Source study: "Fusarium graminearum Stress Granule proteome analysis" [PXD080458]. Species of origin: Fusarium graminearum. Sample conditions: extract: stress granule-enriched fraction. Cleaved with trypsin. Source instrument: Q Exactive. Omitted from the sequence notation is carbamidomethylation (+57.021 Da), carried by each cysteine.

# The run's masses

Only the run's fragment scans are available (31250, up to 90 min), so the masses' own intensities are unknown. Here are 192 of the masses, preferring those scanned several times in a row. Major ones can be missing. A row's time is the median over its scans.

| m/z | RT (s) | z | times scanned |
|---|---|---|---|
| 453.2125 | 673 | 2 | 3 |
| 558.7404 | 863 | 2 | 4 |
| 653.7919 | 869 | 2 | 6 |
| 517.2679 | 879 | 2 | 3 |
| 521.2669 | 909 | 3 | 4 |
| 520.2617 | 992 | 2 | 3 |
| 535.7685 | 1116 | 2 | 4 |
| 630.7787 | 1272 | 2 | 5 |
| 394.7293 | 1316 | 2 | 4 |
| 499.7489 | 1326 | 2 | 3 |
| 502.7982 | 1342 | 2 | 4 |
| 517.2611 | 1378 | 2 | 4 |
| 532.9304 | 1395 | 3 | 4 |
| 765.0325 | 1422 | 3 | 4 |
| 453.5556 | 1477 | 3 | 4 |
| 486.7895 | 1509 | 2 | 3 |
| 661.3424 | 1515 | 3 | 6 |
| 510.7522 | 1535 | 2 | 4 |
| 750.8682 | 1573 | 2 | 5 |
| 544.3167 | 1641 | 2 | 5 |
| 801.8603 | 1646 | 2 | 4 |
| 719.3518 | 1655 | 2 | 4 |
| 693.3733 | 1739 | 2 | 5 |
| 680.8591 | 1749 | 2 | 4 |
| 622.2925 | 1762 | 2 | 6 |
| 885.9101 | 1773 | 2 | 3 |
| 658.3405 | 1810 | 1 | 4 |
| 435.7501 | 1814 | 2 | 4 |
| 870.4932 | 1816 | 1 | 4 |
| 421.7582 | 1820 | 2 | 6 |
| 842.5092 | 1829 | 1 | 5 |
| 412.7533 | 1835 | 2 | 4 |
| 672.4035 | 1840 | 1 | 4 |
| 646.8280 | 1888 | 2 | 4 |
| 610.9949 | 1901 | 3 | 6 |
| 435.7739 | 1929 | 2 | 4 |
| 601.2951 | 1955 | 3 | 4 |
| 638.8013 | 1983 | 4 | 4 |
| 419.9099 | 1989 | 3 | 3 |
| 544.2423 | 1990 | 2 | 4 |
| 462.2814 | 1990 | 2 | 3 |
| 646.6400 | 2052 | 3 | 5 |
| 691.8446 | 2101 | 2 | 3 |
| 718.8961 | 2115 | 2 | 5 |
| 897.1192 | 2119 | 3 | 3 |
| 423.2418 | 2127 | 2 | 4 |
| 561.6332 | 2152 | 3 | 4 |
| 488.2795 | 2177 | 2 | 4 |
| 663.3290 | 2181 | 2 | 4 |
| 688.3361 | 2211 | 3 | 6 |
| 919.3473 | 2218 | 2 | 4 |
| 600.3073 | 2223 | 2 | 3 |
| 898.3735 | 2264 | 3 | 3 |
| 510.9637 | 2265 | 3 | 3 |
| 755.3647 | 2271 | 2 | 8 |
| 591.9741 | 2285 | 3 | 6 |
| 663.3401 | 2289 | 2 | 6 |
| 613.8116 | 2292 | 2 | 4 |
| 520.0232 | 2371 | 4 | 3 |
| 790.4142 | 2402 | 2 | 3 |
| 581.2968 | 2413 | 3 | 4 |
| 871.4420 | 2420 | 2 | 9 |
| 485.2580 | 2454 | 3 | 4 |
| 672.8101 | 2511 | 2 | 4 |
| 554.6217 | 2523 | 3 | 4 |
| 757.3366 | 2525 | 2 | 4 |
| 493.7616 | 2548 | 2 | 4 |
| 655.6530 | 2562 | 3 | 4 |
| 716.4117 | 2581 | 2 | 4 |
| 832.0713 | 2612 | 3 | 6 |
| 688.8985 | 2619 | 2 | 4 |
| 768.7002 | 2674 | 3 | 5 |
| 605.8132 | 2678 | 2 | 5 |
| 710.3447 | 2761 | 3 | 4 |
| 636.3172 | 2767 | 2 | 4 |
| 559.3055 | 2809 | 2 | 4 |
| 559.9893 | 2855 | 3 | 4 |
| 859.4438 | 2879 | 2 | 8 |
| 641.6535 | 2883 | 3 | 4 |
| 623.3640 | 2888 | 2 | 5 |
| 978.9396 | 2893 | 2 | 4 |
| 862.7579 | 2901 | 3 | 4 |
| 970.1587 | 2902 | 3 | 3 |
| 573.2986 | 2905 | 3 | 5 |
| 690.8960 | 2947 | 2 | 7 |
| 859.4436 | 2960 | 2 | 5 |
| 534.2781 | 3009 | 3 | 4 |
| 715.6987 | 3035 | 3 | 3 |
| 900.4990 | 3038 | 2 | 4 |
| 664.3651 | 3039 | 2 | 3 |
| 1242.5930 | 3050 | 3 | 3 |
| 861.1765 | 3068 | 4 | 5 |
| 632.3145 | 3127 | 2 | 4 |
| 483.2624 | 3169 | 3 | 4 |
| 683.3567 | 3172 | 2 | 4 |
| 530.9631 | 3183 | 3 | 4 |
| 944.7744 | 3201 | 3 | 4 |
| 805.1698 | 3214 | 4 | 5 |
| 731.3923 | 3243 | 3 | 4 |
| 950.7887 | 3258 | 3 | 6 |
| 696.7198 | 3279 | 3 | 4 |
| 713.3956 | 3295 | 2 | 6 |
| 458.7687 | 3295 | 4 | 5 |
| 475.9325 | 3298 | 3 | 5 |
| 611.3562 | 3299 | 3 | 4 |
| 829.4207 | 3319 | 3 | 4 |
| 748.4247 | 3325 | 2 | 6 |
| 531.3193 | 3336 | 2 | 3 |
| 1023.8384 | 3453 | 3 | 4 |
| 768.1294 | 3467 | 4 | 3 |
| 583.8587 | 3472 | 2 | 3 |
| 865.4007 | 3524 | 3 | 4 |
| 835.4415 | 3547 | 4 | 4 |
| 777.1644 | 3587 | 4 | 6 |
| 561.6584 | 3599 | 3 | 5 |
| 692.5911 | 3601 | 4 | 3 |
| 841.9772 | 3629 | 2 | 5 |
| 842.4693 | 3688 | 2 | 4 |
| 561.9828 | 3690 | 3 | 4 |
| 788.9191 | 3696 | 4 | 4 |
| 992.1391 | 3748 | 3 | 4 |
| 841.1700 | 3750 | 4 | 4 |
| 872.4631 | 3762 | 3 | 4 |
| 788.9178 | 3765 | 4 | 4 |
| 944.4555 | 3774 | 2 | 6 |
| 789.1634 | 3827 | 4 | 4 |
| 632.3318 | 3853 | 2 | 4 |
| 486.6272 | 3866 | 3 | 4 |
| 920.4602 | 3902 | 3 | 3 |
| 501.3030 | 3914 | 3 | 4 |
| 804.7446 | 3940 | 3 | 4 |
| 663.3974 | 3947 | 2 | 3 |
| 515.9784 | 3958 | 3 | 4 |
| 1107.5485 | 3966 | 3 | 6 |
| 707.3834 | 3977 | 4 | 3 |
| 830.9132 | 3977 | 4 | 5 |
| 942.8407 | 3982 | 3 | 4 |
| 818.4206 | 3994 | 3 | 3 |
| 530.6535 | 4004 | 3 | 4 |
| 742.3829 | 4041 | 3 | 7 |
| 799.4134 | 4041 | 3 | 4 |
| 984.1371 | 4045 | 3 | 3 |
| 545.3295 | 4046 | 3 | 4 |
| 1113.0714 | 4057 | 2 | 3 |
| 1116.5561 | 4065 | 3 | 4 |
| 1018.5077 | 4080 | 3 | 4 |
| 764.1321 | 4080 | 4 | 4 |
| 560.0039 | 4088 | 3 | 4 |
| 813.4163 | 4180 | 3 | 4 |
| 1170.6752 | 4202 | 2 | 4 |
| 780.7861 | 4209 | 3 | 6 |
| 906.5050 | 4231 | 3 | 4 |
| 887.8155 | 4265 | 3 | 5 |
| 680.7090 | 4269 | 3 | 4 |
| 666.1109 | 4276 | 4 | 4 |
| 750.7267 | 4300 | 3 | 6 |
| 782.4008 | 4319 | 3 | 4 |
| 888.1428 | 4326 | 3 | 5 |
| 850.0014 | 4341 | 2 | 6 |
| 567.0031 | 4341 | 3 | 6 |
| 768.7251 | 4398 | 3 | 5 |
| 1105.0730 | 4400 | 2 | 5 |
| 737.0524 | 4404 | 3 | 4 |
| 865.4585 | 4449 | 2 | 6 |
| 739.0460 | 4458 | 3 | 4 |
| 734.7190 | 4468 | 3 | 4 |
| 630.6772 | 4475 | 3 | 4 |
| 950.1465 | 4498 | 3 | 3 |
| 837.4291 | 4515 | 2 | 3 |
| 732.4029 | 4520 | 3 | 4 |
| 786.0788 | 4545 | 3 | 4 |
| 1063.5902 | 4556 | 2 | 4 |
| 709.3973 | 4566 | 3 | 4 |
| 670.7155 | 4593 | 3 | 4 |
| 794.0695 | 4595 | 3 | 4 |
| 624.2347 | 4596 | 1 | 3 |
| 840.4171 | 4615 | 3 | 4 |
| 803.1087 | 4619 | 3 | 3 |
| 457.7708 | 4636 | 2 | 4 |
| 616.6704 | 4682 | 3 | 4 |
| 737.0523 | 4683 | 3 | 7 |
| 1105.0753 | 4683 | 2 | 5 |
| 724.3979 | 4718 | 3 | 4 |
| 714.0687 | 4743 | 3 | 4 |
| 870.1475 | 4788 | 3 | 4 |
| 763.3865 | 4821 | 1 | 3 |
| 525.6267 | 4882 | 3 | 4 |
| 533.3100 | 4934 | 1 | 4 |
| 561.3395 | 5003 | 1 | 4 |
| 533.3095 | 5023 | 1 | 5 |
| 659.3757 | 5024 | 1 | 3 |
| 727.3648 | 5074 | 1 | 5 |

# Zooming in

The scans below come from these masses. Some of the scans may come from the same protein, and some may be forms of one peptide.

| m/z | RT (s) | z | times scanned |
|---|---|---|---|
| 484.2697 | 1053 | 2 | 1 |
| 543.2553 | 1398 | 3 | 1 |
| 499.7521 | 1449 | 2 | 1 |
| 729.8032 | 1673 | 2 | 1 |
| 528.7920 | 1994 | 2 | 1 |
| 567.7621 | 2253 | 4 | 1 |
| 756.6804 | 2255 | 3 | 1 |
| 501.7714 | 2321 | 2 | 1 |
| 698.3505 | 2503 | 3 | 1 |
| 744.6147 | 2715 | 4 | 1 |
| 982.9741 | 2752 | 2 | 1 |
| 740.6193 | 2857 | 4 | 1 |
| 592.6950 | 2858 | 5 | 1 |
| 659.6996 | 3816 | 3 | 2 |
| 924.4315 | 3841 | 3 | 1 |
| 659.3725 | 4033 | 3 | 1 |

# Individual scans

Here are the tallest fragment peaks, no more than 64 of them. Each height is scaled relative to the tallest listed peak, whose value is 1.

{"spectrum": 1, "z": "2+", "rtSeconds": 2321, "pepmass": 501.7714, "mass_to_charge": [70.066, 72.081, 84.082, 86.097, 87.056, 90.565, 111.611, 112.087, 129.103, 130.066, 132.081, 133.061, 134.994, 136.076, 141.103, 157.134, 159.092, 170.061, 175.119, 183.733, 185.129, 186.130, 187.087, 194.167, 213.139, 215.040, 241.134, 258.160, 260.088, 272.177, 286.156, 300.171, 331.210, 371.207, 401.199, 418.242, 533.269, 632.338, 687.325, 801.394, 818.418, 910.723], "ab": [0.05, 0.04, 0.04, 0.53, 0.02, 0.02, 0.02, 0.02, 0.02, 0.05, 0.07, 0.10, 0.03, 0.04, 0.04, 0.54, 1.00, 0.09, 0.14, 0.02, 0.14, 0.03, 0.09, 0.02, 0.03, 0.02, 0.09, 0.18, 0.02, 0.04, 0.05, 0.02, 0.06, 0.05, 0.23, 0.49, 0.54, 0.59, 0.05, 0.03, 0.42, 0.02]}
Candidate: ALWVDSGVR
Probability correct: 0.99
Could also be: none close
Fragment ions: {"159.092": "immonium W", "632.338": "y6+", "157.134": "a2+", "533.269": "y5+", "86.097": "immonium L/I", "418.242": "y4+", "818.418": "y7+", "401.199": "y7-NH3++", "258.160": "WV-CO internal", "185.129": "b2+", "175.119": "y1+", "331.210": "y3+", "371.207": "b3+", "286.156": "WV internal", "72.081": "immonium V", "272.177": "LW-CO internal", "801.394": "y7-NH3+", "186.130": "b2+ iso1", "300.171": "LW internal", "112.087": "immonium R-NH3", "260.088": "DSG internal"}

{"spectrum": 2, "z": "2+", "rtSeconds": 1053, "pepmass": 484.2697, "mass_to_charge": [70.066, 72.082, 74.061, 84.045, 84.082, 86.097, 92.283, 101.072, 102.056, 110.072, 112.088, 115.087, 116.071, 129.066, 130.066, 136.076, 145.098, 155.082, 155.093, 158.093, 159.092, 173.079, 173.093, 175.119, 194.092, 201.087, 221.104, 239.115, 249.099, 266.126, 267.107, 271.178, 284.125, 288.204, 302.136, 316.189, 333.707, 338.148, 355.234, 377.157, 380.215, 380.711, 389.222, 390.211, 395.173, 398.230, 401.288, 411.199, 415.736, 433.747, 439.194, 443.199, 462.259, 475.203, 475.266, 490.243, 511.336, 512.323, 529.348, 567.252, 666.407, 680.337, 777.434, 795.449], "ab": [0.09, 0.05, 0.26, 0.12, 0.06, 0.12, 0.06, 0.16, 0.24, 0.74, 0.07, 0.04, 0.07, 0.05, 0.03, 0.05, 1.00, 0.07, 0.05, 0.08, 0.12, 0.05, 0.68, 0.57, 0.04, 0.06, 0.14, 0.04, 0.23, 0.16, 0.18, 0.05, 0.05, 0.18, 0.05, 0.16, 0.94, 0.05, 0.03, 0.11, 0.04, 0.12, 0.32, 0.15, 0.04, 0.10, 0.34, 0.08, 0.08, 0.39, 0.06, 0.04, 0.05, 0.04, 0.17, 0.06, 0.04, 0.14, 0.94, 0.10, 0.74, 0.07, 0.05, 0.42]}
Candidate: TAEHQLLR
Probability correct: 0.99
Could also be: none close
Fragment ions: {"145.098": "a2+", "529.348": "y4+", "333.707": "y5++", "110.072": "immonium H", "666.407": "y5+", "173.093": "b2+", "175.119": "y1+", "795.449": "y6+", "433.747": "y7++", "401.288": "y3+", "389.222": "y6-H2O++", "74.061": "a1+", "102.056": "immonium E", "249.099": "EH-H2O internal", "288.204": "y2+", "267.107": "EH internal", "475.266": "precursor-H2O++", "266.126": "HQ internal", "101.072": "immonium Q", "512.323": "y4-NH3+", "86.097": "immonium L/I", "84.045": "immonium E-H2O", "398.230": "y6++", "567.252": "b5+", "158.093": "y1-NH3+", "411.199": "a4+", "112.088": "immonium R-NH3", "680.337": "b6+", "155.082": "b2-H2O+", "201.087": "AE internal", "439.194": "b4+", "338.148": "AEH internal", "302.136": "b3+", "271.178": "y2-NH3+", "777.434": "y6-H2O+", "239.115": "EH-CO internal", "511.336": "y4-H2O+", "355.234": "QLL internal"}

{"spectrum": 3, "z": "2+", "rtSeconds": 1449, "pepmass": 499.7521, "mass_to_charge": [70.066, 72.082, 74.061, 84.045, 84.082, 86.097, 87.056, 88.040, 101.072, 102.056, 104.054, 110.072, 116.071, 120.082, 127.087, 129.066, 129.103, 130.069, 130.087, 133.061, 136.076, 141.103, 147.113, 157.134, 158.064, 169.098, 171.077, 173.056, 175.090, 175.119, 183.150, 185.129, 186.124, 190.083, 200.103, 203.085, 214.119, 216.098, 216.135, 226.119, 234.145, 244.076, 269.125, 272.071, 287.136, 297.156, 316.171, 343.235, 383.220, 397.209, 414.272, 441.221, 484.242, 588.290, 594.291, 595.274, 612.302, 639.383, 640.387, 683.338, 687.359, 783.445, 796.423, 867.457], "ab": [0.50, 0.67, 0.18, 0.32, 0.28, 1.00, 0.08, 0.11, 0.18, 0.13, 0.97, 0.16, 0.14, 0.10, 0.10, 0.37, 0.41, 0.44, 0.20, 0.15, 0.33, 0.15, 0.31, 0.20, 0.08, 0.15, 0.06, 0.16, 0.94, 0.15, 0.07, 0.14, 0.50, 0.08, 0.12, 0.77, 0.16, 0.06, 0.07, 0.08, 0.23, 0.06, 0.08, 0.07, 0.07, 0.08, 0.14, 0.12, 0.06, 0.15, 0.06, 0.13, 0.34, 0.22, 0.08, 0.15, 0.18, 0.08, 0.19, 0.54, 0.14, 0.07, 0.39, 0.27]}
Candidate: MALAQSYSK
Probability correct: 0.99
Could also be: none close
Fragment ions: {"86.097": "immonium L/I", "104.054": "immonium M", "175.090": "a2+", "203.085": "b2+", "683.338": "y6+", "129.103": "y1-H2O+", "796.423": "y7+", "484.242": "y4+", "136.076": "immonium Y", "84.045": "immonium Q-NH3", "147.113": "y1+", "84.082": "immonium K-NH3", "867.457": "y8+", "234.145": "y2+", "157.134": "AL-CO internal", "130.087": "y1-NH3+", "101.072": "immonium Q", "612.302": "y5+", "595.274": "y5-NH3+", "397.209": "y3+", "185.129": "AL internal", "316.171": "b3+", "200.103": "AQ internal", "269.125": "AQS-H2O internal", "594.291": "y5-H2O+", "287.136": "AQS internal", "216.135": "y2-H2O+", "216.098": "QS internal"}

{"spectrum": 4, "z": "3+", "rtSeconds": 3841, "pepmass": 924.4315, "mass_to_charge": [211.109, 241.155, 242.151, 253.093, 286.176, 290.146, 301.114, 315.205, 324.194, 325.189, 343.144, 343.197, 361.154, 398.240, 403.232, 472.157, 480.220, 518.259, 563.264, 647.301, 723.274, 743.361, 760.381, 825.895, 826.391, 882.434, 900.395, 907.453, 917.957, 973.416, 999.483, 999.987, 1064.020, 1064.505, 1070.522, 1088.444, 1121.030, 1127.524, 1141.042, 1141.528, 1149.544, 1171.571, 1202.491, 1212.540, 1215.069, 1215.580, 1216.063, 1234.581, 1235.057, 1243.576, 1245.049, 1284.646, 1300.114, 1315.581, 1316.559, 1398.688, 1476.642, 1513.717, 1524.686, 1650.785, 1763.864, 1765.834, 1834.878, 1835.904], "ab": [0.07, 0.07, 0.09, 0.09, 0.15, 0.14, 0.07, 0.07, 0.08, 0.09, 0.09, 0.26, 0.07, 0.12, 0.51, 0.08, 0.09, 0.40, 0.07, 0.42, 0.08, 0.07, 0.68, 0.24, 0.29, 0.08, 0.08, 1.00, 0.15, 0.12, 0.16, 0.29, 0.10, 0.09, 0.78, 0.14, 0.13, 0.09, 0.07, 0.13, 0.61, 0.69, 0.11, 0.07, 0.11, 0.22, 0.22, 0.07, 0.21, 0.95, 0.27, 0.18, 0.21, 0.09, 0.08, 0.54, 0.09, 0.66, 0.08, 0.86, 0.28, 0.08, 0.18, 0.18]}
Candidate: TAIGMGNEYALHDNLTYFIEDIDR
Probability correct: 0.90
Could also be: none close
Fragment ions: {"907.453": "y7+", "1243.576": "y21++", "1650.785": "y13+", "1070.522": "y8+", "1171.571": "y9+", "760.381": "y6+", "1513.717": "y12+", "1149.544": "y19++", "1398.688": "y11+", "403.232": "y3+", "647.301": "y5+", "518.259": "y4+", "999.987": "y16++ iso1", "826.391": "y13++ iso1", "1763.864": "y14+", "343.197": "b4+", "825.895": "y13++", "1215.580": "y20++ iso1", "1235.057": "y21-NH3++", "1300.114": "y22++", "1284.646": "y10+", "1834.878": "y15+", "999.483": "y16++", "286.176": "b3+", "917.957": "y15++", "290.146": "y2+", "1121.030": "y18++", "1215.069": "y20++", "1064.020": "y17++", "253.093": "HD internal", "242.151": "AIG internal", "480.220": "LHDN internal", "325.189": "b4-H2O+", "1127.524": "b20++", "882.434": "y14++", "315.205": "a4+", "1141.042": "y19-NH3++", "1234.581": "y21-H2O++", "301.114": "GNE internal", "743.361": "y6-NH3+"}

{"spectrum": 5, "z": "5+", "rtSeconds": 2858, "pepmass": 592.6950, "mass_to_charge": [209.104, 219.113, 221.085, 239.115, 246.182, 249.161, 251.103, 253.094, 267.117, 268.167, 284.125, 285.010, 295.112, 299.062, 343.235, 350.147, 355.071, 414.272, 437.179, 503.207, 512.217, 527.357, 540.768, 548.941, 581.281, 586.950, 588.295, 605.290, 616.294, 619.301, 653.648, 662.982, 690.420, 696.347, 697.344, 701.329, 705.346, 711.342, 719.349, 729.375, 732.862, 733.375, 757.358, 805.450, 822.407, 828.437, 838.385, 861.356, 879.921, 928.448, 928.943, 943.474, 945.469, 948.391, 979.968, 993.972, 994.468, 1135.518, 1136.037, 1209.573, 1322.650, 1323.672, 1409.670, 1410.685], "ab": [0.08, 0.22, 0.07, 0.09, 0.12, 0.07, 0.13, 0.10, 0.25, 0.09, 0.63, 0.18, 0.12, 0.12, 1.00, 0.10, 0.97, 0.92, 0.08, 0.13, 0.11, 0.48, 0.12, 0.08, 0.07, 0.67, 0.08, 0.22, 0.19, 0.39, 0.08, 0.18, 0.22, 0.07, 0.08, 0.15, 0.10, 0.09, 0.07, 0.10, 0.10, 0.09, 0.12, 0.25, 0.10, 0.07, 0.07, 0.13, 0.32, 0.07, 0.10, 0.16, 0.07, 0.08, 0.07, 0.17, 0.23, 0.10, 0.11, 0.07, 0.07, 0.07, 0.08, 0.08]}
Candidate: YMAHILVDHEISPHDPMPADYLAPVK
Probability correct: 0.99
Could also be: none close
Fragment ions: {"343.235": "y3+", "414.272": "y4+", "586.950": "b15+++", "284.125": "PAD internal", "527.357": "y5+", "619.301": "b16+++", "879.921": "b15++", "805.450": "y7+", "267.117": "a2+", "994.468": "b17++ iso1", "690.420": "y6+", "605.290": "b10++", "616.294": "b5+", "662.982": "b17+++", "993.972": "b17++", "943.474": "b8+", "503.207": "b4+", "295.112": "b2+", "246.182": "y2+", "540.768": "b9++", "757.358": "b20+++", "512.217": "PMPAD internal", "1135.518": "b20++", "253.094": "DH internal", "705.346": "b12++", "729.375": "b6+", "350.147": "PHD internal", "928.943": "b16++ iso1", "822.407": "b14++", "711.342": "y19+++", "268.167": "APV internal", "209.104": "AH internal", "437.179": "SPHD internal", "588.295": "a5+", "1209.573": "b10+", "828.437": "b7+", "696.347": "b12-H2O++", "1322.650": "b11+", "928.448": "b16++"}

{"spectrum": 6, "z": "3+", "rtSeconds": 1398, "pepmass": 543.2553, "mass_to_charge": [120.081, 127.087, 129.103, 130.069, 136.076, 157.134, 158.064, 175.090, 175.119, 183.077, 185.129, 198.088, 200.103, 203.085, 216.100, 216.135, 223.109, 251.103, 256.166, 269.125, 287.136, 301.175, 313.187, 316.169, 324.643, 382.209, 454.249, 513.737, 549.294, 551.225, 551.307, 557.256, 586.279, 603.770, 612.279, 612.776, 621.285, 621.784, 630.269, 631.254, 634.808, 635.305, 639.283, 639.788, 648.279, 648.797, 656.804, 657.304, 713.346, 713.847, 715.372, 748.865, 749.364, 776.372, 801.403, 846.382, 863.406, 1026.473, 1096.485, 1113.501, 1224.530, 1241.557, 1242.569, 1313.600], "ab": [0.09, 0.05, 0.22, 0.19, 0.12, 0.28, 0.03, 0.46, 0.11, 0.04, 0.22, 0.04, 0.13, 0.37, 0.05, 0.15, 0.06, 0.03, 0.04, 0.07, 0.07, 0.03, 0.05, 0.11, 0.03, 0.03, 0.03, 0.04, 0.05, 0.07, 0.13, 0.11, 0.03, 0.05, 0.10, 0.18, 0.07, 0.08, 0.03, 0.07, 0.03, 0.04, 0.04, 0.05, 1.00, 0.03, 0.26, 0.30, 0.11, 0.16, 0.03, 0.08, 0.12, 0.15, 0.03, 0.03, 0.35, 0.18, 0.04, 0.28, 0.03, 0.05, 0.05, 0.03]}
Against scan 3, this peptide measures about 629.25 Da heavier. Shared peaks include scan 3's b2+ and b3+. Shifted by that mass: scan 3's y1+ to 776.372 (y6+ here), y2+ to 863.406 (y7+ here), y3+ to 1026.473 (y8+ here), y4+ to 1113.501 (y9+ here), y5+ to 1241.557 (y10+ here).
Candidate: MALAQSYSKPSCER
Probability correct: 0.99
Could also be: none close
Fragment ions: {"648.279": "y5+", "175.090": "a2+", "203.085": "b2+", "863.406": "y7+", "657.304": "y11++ iso1", "1113.501": "y9+", "157.134": "AL-CO internal", "656.804": "y11++", "185.129": "AL internal", "612.776": "y10-NH3++", "1026.473": "y8+", "713.847": "y12++ iso1", "776.372": "y6+", "216.135": "SK internal", "200.103": "AQ internal", "749.364": "y13++ iso1", "136.076": "immonium Y", "713.346": "y12++", "175.119": "y1+", "316.169": "b3+", "557.256": "y9++", "612.279": "y10-H2O++", "748.865": "y13++", "621.784": "y10++ iso1", "631.254": "y5-NH3+", "621.285": "y10++", "287.136": "y2-NH3+", "551.225": "y4+", "223.109": "SY-CO internal", "1242.569": "y10+ iso1", "216.100": "QS internal", "313.187": "LAQ internal", "1241.557": "y10+", "256.166": "ALA internal", "513.737": "y8++", "1096.485": "y9-NH3+", "198.088": "QS-H2O internal", "251.103": "SY internal", "1224.530": "y10-NH3+", "630.269": "y5-H2O+", "324.643": "y5++", "846.382": "y7-NH3+"}

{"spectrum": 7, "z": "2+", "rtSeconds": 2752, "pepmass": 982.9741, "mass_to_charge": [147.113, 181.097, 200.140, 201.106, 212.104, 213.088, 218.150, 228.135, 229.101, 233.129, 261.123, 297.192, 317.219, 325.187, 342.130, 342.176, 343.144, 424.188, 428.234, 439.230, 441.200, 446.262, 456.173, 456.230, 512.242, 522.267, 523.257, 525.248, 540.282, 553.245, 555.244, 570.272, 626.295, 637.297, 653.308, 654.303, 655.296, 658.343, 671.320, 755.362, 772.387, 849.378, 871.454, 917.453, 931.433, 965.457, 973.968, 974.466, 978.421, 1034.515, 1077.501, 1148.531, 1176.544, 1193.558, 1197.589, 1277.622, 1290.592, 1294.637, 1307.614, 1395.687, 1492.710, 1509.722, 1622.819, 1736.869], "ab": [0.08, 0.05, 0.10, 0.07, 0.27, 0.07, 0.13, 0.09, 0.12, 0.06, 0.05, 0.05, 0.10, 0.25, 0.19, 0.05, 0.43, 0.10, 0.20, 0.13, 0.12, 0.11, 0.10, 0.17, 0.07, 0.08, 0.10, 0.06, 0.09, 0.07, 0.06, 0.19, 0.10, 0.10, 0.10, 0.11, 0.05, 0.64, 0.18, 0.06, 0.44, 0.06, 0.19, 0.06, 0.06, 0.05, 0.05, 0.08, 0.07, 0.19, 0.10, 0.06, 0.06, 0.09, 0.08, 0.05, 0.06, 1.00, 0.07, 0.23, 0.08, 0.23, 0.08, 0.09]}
Candidate: MPNLNTPYYVNPDEVAK
Probability correct: 0.99
Could also be: none close
Fragment ions: {"1294.637": "y11+", "658.343": "y6+", "772.387": "y7+", "343.144": "b3+", "212.104": "PN internal", "325.187": "PNL internal", "1395.687": "y12+", "1509.722": "y13+", "428.234": "a4+", "871.454": "y8+", "1034.515": "y9+", "342.130": "PDE internal", "570.272": "b5+", "671.320": "b6+", "456.230": "b4+", "439.230": "PNLN internal", "218.150": "y2+", "441.200": "PDEV internal", "229.101": "b2+", "446.262": "y4+", "637.297": "PYYVN internal", "200.140": "y2-H2O+", "456.173": "NPDE internal", "653.308": "b6-H2O+", "317.219": "y3+", "523.257": "PYYV internal", "424.188": "PYY internal", "1736.869": "y15+", "228.135": "NL internal", "540.282": "PNLNT internal", "1193.558": "b10+", "974.466": "precursor-NH3++", "147.113": "y1+", "1492.710": "y13-NH3+", "1197.589": "y10+", "1622.819": "y14+", "213.088": "PD internal", "553.245": "b5-NH3+", "1307.614": "b11+", "201.106": "a2+", "755.362": "y13++", "917.453": "y16++", "1176.544": "b10-NH3+", "233.129": "PY-CO internal", "1290.592": "b11-NH3+", "931.433": "b8+", "973.968": "precursor-H2O++", "261.123": "PY internal", "342.176": "NLN internal"}

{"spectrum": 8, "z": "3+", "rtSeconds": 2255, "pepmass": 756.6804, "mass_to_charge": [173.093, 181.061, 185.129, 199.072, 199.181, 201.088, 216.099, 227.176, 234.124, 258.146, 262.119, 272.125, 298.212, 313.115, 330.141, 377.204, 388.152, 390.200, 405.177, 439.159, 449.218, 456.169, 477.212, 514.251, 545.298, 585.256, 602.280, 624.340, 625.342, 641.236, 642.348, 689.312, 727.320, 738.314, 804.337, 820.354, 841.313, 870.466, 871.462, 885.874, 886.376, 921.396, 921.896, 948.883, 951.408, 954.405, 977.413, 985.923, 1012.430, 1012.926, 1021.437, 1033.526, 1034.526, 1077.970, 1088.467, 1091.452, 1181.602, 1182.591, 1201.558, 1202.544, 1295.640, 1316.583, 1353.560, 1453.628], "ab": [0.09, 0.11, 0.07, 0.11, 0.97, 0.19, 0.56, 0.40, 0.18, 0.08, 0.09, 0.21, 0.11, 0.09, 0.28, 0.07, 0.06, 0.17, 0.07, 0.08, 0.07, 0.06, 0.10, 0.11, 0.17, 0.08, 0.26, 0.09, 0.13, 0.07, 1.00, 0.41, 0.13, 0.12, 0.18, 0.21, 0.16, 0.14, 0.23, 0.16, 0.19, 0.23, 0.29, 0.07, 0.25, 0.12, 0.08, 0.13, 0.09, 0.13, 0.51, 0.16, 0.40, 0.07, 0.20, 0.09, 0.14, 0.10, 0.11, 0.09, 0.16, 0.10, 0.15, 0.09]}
Candidate: IIAEAMGEHDLHFDSPDNEK
Probability correct: 0.99
Could also be: none close
Fragment ions: {"199.181": "a2+", "1021.437": "y18++", "689.312": "y6+", "227.176": "b2+", "921.896": "y16++ iso1", "602.280": "y5+", "951.408": "y8+", "921.396": "y16++", "272.125": "AEA internal", "820.354": "y14++", "1088.467": "y9+", "201.088": "AE internal", "886.376": "y15++ iso1", "804.337": "y7+", "390.200": "y3+", "885.874": "y15++", "727.320": "y12++", "1012.926": "y18-NH3++", "985.923": "y17++", "298.212": "b3+", "1201.558": "y10+", "1316.583": "y11+", "173.093": "AE-CO internal", "1453.628": "y12+", "1012.430": "y18-H2O++", "977.413": "y17-NH3++", "585.256": "y5-NH3+", "258.146": "y2-H2O+", "439.159": "GEHD internal", "1077.970": "y19++", "185.129": "IA internal"}
Likely also present: SQNFYDLPPATEK (2+, m/z 755.36): b2+ 216.099, b3+ 330.141, y3+ 377.204, b4+ 477.212, y5+ 545.298, y6+ 642.348, y9+ 1033.526

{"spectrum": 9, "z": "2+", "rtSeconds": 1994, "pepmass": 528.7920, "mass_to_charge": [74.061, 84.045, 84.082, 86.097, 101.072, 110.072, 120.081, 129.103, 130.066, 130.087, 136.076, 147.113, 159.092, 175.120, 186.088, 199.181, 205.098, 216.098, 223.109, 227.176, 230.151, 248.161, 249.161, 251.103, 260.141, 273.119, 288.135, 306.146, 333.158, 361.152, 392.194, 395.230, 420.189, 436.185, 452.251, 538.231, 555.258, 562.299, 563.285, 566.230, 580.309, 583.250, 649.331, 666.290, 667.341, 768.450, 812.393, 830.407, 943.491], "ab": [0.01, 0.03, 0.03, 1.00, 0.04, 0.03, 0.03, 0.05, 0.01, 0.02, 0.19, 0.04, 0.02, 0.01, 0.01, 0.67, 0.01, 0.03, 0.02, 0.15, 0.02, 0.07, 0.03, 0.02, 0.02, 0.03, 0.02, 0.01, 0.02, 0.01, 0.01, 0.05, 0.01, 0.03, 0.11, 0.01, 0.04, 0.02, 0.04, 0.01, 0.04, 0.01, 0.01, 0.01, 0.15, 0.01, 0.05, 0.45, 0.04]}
Candidate: LIYSQGFTK
Probability correct: 0.99
Could also be: none close
Fragment ions: {"86.097": "immonium L/I", "199.181": "a2+", "830.407": "y7+", "136.076": "immonium Y", "227.176": "b2+", "667.341": "y6+", "452.251": "y4+", "248.161": "y2+", "129.103": "y1-H2O+", "812.393": "y7-H2O+", "395.230": "y3+", "101.072": "immonium Q", "580.309": "y5+", "147.113": "y1+", "563.285": "y5-NH3+", "943.491": "y8+", "120.081": "immonium F", "84.082": "immonium K-NH3", "84.045": "immonium Q-NH3", "273.119": "SQG internal", "216.098": "SQ internal", "436.185": "YSQG internal", "562.299": "y5-H2O+", "223.109": "YS-CO internal", "288.135": "GFT-H2O internal", "230.151": "y2-H2O+", "130.087": "y1-NH3+", "251.103": "YS internal", "333.158": "QGF internal", "420.189": "SQGF internal", "306.146": "GFT internal", "74.061": "immonium T", "649.331": "y6-H2O+", "205.098": "GF internal", "186.088": "QG internal"}

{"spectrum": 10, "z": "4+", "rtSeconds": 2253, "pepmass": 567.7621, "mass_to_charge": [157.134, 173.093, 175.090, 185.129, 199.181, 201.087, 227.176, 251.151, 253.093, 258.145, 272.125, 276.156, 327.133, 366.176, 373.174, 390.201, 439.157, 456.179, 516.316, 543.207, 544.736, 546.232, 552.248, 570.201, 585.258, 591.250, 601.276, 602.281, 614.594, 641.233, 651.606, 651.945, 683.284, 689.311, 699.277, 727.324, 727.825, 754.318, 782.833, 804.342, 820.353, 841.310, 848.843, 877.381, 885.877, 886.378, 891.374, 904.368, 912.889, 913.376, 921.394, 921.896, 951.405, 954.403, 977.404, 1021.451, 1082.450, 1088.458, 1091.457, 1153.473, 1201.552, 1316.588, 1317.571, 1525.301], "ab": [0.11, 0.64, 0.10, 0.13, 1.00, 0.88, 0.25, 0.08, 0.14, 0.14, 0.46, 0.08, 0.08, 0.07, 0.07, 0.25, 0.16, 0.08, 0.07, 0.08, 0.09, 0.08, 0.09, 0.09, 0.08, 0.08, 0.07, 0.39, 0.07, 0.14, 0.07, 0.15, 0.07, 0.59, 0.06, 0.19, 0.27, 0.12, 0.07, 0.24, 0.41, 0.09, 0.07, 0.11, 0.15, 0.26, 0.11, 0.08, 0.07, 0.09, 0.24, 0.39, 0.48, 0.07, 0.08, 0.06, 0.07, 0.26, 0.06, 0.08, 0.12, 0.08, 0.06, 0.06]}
Same neutral mass as scan 8, in a different charge state and at about the same time. The peaks in common include that scan's y8+, y9+, y10+, y11+, y12++, y14++, y15++ and y16++.
Candidate: IIAEAMGEHDLHFDSPDNEK
Probability correct: 0.99
Could also be: none close
Fragment ions: {"199.181": "a2+", "201.087": "AE internal", "173.093": "AE-CO internal", "689.311": "y6+", "951.405": "y8+", "272.125": "AEA internal", "820.353": "y14++", "921.896": "y16++ iso1", "602.281": "y5+", "727.825": "y12++ iso1", "886.378": "y15++ iso1", "1088.458": "y9+", "227.176": "b2+", "390.201": "y3+", "921.394": "y16++", "804.342": "y7+", "727.324": "y12++", "439.157": "GEHD internal", "885.877": "y15++", "258.145": "y2-H2O+", "253.093": "HD internal", "185.129": "IA internal", "1201.552": "y10+", "157.134": "IA-CO internal", "544.736": "y9++", "251.151": "LH internal", "1316.588": "y11+", "276.156": "y2+", "327.133": "PDN internal", "977.404": "y17-NH3++", "585.258": "y5-NH3+", "782.833": "y13-H2O++", "373.174": "y3-NH3+", "601.276": "y10++", "614.594": "y16+++", "366.176": "HDL internal", "912.889": "y16-NH3++"}

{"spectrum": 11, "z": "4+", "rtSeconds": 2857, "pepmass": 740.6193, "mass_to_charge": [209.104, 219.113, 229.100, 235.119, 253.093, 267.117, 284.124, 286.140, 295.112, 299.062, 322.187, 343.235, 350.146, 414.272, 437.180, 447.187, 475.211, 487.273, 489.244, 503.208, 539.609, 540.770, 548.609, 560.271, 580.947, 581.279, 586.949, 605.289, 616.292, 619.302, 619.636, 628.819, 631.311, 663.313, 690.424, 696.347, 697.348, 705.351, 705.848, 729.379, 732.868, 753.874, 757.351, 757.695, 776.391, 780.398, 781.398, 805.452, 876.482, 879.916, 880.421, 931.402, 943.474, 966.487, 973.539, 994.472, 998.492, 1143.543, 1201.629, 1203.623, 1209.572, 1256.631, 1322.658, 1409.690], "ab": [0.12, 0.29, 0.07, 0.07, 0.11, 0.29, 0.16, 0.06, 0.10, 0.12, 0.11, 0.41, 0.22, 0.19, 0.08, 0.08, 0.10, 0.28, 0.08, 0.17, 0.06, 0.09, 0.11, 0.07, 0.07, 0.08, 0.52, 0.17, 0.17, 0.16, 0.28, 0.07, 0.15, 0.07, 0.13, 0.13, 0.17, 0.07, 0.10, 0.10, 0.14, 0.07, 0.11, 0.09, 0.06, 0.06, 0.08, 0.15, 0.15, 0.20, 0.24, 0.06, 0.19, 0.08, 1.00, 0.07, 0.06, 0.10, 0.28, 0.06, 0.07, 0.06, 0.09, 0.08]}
Same neutral mass as scan 5, at another charge and at about the same time. The peaks in common include scan 5's b15++, b15+++, b16+++, b20+++, y3+, y4+, y6+ and y7+.
Candidate: YMAHILVDHEISPHDPMPADYLAPVK
Probability correct: 0.99
Could also be: none close
Fragment ions: {"973.539": "y9+", "586.949": "b15+++", "343.235": "y3+", "267.117": "a2+", "487.273": "y9++", "1201.629": "y11+", "619.636": "b16+++ iso1", "880.421": "b15++ iso1", "350.146": "PHD internal", "879.916": "b15++", "414.272": "y4+", "943.474": "b8+", "616.292": "b5+", "605.289": "b10++", "503.208": "b4+", "284.124": "PAD internal", "619.302": "b16+++", "876.482": "y8+", "805.452": "y7+", "631.311": "PADYLA internal", "696.347": "b12-H2O++", "690.424": "y6+", "209.104": "AH internal", "253.093": "DH internal", "548.609": "b14+++", "322.187": "AHI internal", "757.351": "b20+++", "729.379": "b6+", "475.211": "a4+", "295.112": "b2+", "705.848": "b12++ iso1", "1322.658": "b11+", "540.770": "b9++", "437.180": "SPHD internal", "447.187": "PADY internal", "1409.690": "b12+", "235.119": "PH internal", "1209.572": "b10+", "705.351": "b12++", "560.271": "PADYL internal", "229.100": "PM internal", "753.874": "b13++"}

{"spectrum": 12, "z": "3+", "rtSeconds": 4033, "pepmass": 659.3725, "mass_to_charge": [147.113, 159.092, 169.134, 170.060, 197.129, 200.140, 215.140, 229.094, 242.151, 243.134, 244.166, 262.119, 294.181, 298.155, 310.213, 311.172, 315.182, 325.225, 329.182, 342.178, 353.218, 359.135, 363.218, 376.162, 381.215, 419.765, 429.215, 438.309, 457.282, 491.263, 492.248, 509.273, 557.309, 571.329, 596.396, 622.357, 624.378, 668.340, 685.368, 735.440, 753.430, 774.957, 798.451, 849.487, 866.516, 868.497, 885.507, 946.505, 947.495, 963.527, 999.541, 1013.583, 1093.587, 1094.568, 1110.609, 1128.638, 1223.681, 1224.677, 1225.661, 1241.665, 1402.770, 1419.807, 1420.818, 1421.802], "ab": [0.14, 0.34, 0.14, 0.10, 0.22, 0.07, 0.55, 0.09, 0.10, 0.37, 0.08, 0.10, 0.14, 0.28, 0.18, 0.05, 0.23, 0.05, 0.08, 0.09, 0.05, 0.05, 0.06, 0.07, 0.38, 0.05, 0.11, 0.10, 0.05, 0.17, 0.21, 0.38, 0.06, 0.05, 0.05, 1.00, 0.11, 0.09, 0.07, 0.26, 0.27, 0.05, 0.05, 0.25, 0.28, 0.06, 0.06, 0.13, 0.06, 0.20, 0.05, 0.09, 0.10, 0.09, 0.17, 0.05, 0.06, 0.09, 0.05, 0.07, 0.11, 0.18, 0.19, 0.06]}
Candidate: LEWKPVIFNNIIQSFK
Probability correct: 0.99
Could also be: none close
Fragment ions: {"622.357": "y5+", "215.140": "a2+", "509.273": "y4+", "381.215": "y3+", "243.134": "b2+", "159.092": "immonium W", "866.516": "b7+", "753.430": "b6+", "735.440": "y6+", "849.487": "y7+", "315.182": "WK internal", "197.129": "PV internal", "492.248": "y4-NH3+", "963.527": "y8+", "1420.818": "y12+ iso1", "310.213": "PVI internal", "1419.807": "y12+", "491.263": "y4-H2O+", "169.134": "PV-CO internal", "294.181": "y2+", "147.113": "y1+", "946.505": "y8-NH3+", "1402.770": "y12-NH3+", "429.215": "b3+", "262.119": "FN internal", "438.309": "KPVI internal", "242.151": "IQ internal", "342.178": "NNI internal", "229.094": "NN internal", "1013.583": "b8+", "329.182": "IQS internal", "1241.665": "b10+", "685.368": "PVIFNN internal", "376.162": "FNN internal", "1223.681": "y10+", "557.309": "b4+", "311.172": "IQS-H2O internal", "571.329": "PVIFN internal", "798.451": "b13++", "325.225": "KPV internal", "457.282": "PVIF internal"}

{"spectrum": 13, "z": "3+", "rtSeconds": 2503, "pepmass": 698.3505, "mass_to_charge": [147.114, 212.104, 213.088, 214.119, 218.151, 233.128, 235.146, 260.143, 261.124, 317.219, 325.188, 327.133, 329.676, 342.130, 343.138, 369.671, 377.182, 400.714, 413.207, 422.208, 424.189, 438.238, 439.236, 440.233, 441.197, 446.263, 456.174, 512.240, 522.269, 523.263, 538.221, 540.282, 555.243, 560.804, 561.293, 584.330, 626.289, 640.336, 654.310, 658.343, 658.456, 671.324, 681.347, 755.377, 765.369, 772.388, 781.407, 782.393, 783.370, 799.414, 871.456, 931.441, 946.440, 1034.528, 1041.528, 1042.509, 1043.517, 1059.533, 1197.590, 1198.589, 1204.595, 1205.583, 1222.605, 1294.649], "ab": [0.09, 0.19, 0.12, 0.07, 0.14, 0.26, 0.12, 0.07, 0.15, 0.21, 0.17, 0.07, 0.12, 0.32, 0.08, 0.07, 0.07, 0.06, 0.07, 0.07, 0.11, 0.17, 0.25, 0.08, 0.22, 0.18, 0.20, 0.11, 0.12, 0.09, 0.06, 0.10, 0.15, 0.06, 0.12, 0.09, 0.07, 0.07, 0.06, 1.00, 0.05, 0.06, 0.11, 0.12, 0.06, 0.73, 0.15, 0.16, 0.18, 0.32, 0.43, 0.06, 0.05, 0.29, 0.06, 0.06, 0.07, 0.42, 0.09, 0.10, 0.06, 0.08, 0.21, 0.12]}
Against scan 7, this peptide measures about 128.10 Da heavier. The peaks in common include scan 7's y4+, y6+, y7+, y8+, y9+, y10+, y11+ and y13++. Shifted by that mass: scan 7's b4+ to 584.330 (b5+ here), b6+ to 799.414 (b7+ here), b8+ to 1059.533 (b9+ here).
Candidate: KMPNLNTPYYVNPDEVAK
Probability correct: 0.99
Could also be: none close
Fragment ions: {"658.343": "y6+", "772.388": "y7+", "871.456": "y8+", "1059.533": "b9+", "342.130": "PDE internal", "799.414": "b7+", "1034.528": "y9+", "233.128": "PY-CO internal", "441.197": "PDEV internal", "1222.605": "b10+", "317.219": "y3+", "456.174": "NPDE internal", "212.104": "PN internal", "446.263": "y4+", "325.188": "PNL internal", "782.393": "b7-NH3+", "781.407": "b7-H2O+", "261.124": "PY internal", "218.151": "y2+", "755.377": "y13++", "329.676": "y6++", "1294.649": "y11+", "561.293": "y5+", "213.088": "PD internal", "424.189": "PYY internal", "512.240": "PDEVA internal", "681.347": "b6-NH3+", "540.282": "PNLNT internal", "1198.589": "y10+ iso1", "1197.590": "y10+", "584.330": "b5+", "147.114": "y1+", "440.233": "b8-NH3++", "1205.583": "b10-NH3+", "640.336": "y6-H2O+", "327.133": "YY internal", "214.119": "VN internal", "260.143": "b2+", "1043.517": "b9-NH3+ iso1", "377.182": "YVN internal", "1204.595": "b10-H2O+", "1041.528": "b9-H2O+", "1042.509": "b9-NH3+"}

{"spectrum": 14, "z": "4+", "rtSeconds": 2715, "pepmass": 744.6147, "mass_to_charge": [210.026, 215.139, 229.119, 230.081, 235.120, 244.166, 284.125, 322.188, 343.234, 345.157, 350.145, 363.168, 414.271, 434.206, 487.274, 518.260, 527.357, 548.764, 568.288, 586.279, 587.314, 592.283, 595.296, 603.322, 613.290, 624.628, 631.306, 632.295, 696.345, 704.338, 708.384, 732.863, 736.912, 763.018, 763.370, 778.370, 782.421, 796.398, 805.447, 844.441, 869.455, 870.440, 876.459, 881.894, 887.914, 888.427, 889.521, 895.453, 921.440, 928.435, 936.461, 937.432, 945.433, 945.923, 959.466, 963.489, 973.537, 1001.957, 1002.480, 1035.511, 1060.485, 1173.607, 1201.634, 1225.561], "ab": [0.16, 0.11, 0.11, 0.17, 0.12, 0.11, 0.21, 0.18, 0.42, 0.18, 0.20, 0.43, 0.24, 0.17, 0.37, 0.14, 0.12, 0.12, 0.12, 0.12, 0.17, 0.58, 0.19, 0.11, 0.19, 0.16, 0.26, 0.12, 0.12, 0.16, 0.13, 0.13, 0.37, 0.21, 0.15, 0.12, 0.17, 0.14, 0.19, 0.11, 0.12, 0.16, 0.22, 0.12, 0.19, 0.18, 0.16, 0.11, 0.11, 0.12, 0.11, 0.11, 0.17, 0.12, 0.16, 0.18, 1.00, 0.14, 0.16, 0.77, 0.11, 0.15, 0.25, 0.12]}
Compared with scan 11, this peptide measures about 15.98 Da heavier. Shared peaks include scan 11's y3+, y4+, y7+, y9+, y9++ and y11+. Moved by the same mass, divided by the ion's charge: that scan's b8+ to 959.466, b9++ to 548.764, b10+ to 1225.561, b10++ to 613.290, b15++ to 887.914.
Candidate: YM[Oxidation]AHILVDHEISPHDPMPADYLAPVK
Probability correct: 0.90
Could also be: none close
Fragment ions: {"973.537": "y9+", "592.283": "b15+++", "343.234": "y3+", "487.274": "y9++", "631.306": "PADYLA internal", "1201.634": "y11+", "414.271": "y4+", "284.125": "PAD internal", "350.145": "PHD internal", "887.914": "b15++", "613.290": "b10++", "805.447": "y7+", "322.188": "AHI internal", "704.338": "b12-H2O++", "959.466": "b8+", "624.628": "b16+++", "1001.957": "b17++", "1225.561": "b10+", "548.764": "b9++", "568.288": "b5-CH4SO+", "632.295": "b5+", "527.357": "y5+", "844.441": "b7+"}

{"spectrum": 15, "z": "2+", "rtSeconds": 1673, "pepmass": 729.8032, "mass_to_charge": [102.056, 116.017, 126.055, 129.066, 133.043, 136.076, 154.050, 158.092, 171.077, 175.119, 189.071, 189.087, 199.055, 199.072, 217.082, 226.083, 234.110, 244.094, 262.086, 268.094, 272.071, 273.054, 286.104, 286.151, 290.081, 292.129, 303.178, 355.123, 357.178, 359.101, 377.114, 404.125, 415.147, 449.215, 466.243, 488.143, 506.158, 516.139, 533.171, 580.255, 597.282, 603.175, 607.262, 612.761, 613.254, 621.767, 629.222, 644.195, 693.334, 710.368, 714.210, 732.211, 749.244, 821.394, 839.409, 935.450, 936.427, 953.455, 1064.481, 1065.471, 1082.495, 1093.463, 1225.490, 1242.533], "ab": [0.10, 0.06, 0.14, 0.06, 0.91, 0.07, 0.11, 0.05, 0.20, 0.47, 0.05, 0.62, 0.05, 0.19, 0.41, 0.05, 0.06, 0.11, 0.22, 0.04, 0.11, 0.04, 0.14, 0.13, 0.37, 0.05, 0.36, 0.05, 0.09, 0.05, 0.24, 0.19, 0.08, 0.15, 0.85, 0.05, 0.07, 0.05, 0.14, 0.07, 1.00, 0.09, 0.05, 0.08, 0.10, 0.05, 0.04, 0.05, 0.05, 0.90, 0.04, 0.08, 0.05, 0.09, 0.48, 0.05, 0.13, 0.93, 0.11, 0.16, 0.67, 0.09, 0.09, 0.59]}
Candidate: SECENELMYQR
Probability correct: 0.99
Could also be: none close
Fragment ions: {"597.282": "y4+", "953.455": "y7+", "133.043": "immonium C(cam)", "710.368": "y5+", "466.243": "y3+", "1082.495": "y8+", "189.087": "a2+", "1242.533": "y9+", "839.409": "y6+", "175.119": "y1+", "217.082": "b2+", "290.081": "EC internal", "303.178": "y2+", "377.114": "b3+", "262.086": "EC-CO internal", "199.072": "b2-H2O+", "404.125": "CEN internal", "1065.471": "y8-NH3+", "449.215": "y3-NH3+", "533.171": "ECEN internal", "936.427": "y7-NH3+", "286.151": "y2-NH3+", "272.071": "EC-H2O internal", "1064.481": "y8-H2O+", "244.094": "EN internal", "102.056": "immonium E", "613.254": "y9-NH3++", "821.394": "y6-H2O+", "357.178": "NEL internal", "603.175": "b5-NH3+", "612.761": "y9-H2O++", "732.211": "b6-NH3+", "136.076": "immonium Y", "580.255": "y4-NH3+", "506.158": "b4+", "749.244": "b6+", "693.334": "y5-NH3+", "226.083": "EN-H2O internal", "935.450": "y7-H2O+", "158.092": "y1-NH3+", "488.143": "b4-H2O+", "292.129": "YQ internal", "621.767": "y9++", "359.101": "b3-H2O+"}

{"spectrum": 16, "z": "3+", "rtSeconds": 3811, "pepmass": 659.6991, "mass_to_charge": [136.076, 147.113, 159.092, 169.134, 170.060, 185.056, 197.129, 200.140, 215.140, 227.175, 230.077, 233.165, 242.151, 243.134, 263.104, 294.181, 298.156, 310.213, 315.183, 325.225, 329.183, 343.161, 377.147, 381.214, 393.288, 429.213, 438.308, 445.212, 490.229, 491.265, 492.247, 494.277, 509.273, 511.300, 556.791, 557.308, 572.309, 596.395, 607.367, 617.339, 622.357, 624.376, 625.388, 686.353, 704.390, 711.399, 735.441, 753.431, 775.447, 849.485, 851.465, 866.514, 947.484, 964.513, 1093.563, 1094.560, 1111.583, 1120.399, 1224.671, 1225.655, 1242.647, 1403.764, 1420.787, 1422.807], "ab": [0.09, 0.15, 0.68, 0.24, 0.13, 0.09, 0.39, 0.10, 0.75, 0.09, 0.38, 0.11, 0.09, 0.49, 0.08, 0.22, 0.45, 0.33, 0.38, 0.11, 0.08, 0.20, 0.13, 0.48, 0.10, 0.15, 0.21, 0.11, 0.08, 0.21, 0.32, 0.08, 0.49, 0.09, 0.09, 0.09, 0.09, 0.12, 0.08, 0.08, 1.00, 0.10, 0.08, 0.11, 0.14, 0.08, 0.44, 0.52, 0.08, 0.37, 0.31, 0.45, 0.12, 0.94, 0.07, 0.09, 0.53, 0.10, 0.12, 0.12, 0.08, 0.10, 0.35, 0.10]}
Relative to scan 12, this peptide measures about 0.98 Da heavier. Recurring here: scan 12's b7+, y1+, y2+, y3+, y4+, y5+, y6+ and y7+. Shifted by that mass: that scan's b10+ to 1242.647, y8+ to 964.513, y10+ to 1224.671, y12+ to 1420.787.
Candidate: LEWKPVIFN[Deamidated]NIIQSFK
Probability correct: 0.85
Could also be: LEWKPVIFNN[Deamidated]IIQSFK, probability 0.15
Fragment ions for the first candidate: {"622.357": "y5+", "964.513": "y8+", "215.140": "a2+", "159.092": "immonium W", "1111.583": "y9+", "753.431": "b6+", "509.273": "y4+", "243.134": "b2+", "381.214": "y3+", "866.514": "b7+", "735.441": "y6+", "197.129": "PV internal", "315.183": "WK internal", "230.077": "N[Deamidated]N internal", "849.485": "y7+", "1420.787": "y12+", "310.213": "PVI internal", "492.247": "y4-NH3+", "169.134": "PV-CO internal", "294.181": "y2+", "491.265": "y4-H2O+", "438.308": "KPVI internal", "343.161": "N[Deamidated]NI internal", "147.113": "y1+", "429.213": "b3+", "377.147": "FN[Deamidated]N internal", "947.484": "y8-NH3+", "1224.671": "y10+", "686.353": "PVIFN[Deamidated]N internal", "325.225": "KPV internal", "1403.764": "y12-NH3+", "1094.560": "y9-NH3+", "242.151": "IQ internal", "227.175": "II internal", "557.308": "b4+", "511.300": "WKPV internal", "572.309": "PVIFN[Deamidated] internal", "329.183": "IQS internal", "490.229": "IFN[Deamidated]N internal", "263.104": "FN[Deamidated] internal", "1242.647": "b10+", "1093.563": "y9-H2O+"}

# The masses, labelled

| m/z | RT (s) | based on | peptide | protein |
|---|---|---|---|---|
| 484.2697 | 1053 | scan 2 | TAEHQLLR | J domain-containing protein (A0A2H3G7M6) |
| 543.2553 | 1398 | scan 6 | MALAQSYSKPSCER | J domain-containing protein (A0A2H3G7M6) |
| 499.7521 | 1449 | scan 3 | MALAQSYSK | J domain-containing protein (A0A2H3G7M6) |
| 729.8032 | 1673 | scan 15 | SECENELMYQR | J domain-containing protein (A0A2H3G7M6) |
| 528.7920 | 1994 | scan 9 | LIYSQGFTK | Guanine nucleotide-binding protein alpha-2 subunit (A0A2H3GLZ1) |
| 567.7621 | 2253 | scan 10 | IIAEAMGEHDLHFDSPDNEK | Guanine nucleotide-binding protein alpha-2 subunit (A0A2H3GLZ1) |
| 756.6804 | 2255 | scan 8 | IIAEAMGEHDLHFDSPDNEK | Guanine nucleotide-binding protein alpha-2 subunit (A0A2H3GLZ1) |
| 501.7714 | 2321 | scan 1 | ALWVDSGVR | Guanine nucleotide-binding protein alpha-2 subunit (A0A2H3GLZ1) |
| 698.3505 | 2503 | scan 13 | KMPNLNTPYYVNPDEVAK | J domain-containing protein (A0A2H3G7M6) |
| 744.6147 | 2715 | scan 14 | YM[Oxidation]AHILVDHEISPHDPMPADYLAPVK | Guanine nucleotide-binding protein alpha-2 subunit (A0A2H3GLZ1) |
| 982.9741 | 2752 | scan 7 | MPNLNTPYYVNPDEVAK | J domain-containing protein (A0A2H3G7M6) |
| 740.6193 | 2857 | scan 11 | YMAHILVDHEISPHDPMPADYLAPVK | Guanine nucleotide-binding protein alpha-2 subunit (A0A2H3GLZ1) |
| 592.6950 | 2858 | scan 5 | YMAHILVDHEISPHDPMPADYLAPVK | Guanine nucleotide-binding protein alpha-2 subunit (A0A2H3GLZ1) |
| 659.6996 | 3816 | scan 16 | LEWKPVIFN[Deamidated]NIIQSFK (site uncertain) | Guanine nucleotide-binding protein alpha-2 subunit (A0A2H3GLZ1) |
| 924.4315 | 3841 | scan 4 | TAIGMGNEYALHDNLTYFIEDIDR | Guanine nucleotide-binding protein alpha-2 subunit (A0A2H3GLZ1) |
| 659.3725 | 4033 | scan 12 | LEWKPVIFNNIIQSFK | Guanine nucleotide-binding protein alpha-2 subunit (A0A2H3GLZ1) |

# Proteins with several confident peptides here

- Scans 1, 4, 5, 8, 9, 10, 11, 12, 14 and 16: 6 peptides of Guanine nucleotide-binding protein alpha-2 subunit (FUG_LOCUS179026, A0A2H3GLZ1, Gibberella zeae). These scans cover residues 55-63 and 67-161 of its 354 residues.
- Scans 2, 3, 6, 7, 13 and 15: 6 peptides of J domain-containing protein (FUG_LOCUS55185, A0A2H3G7M6, Gibberella zeae). These scans cover residues 272-289, 301-308, 312-322 and 339-352 of its 360 residues.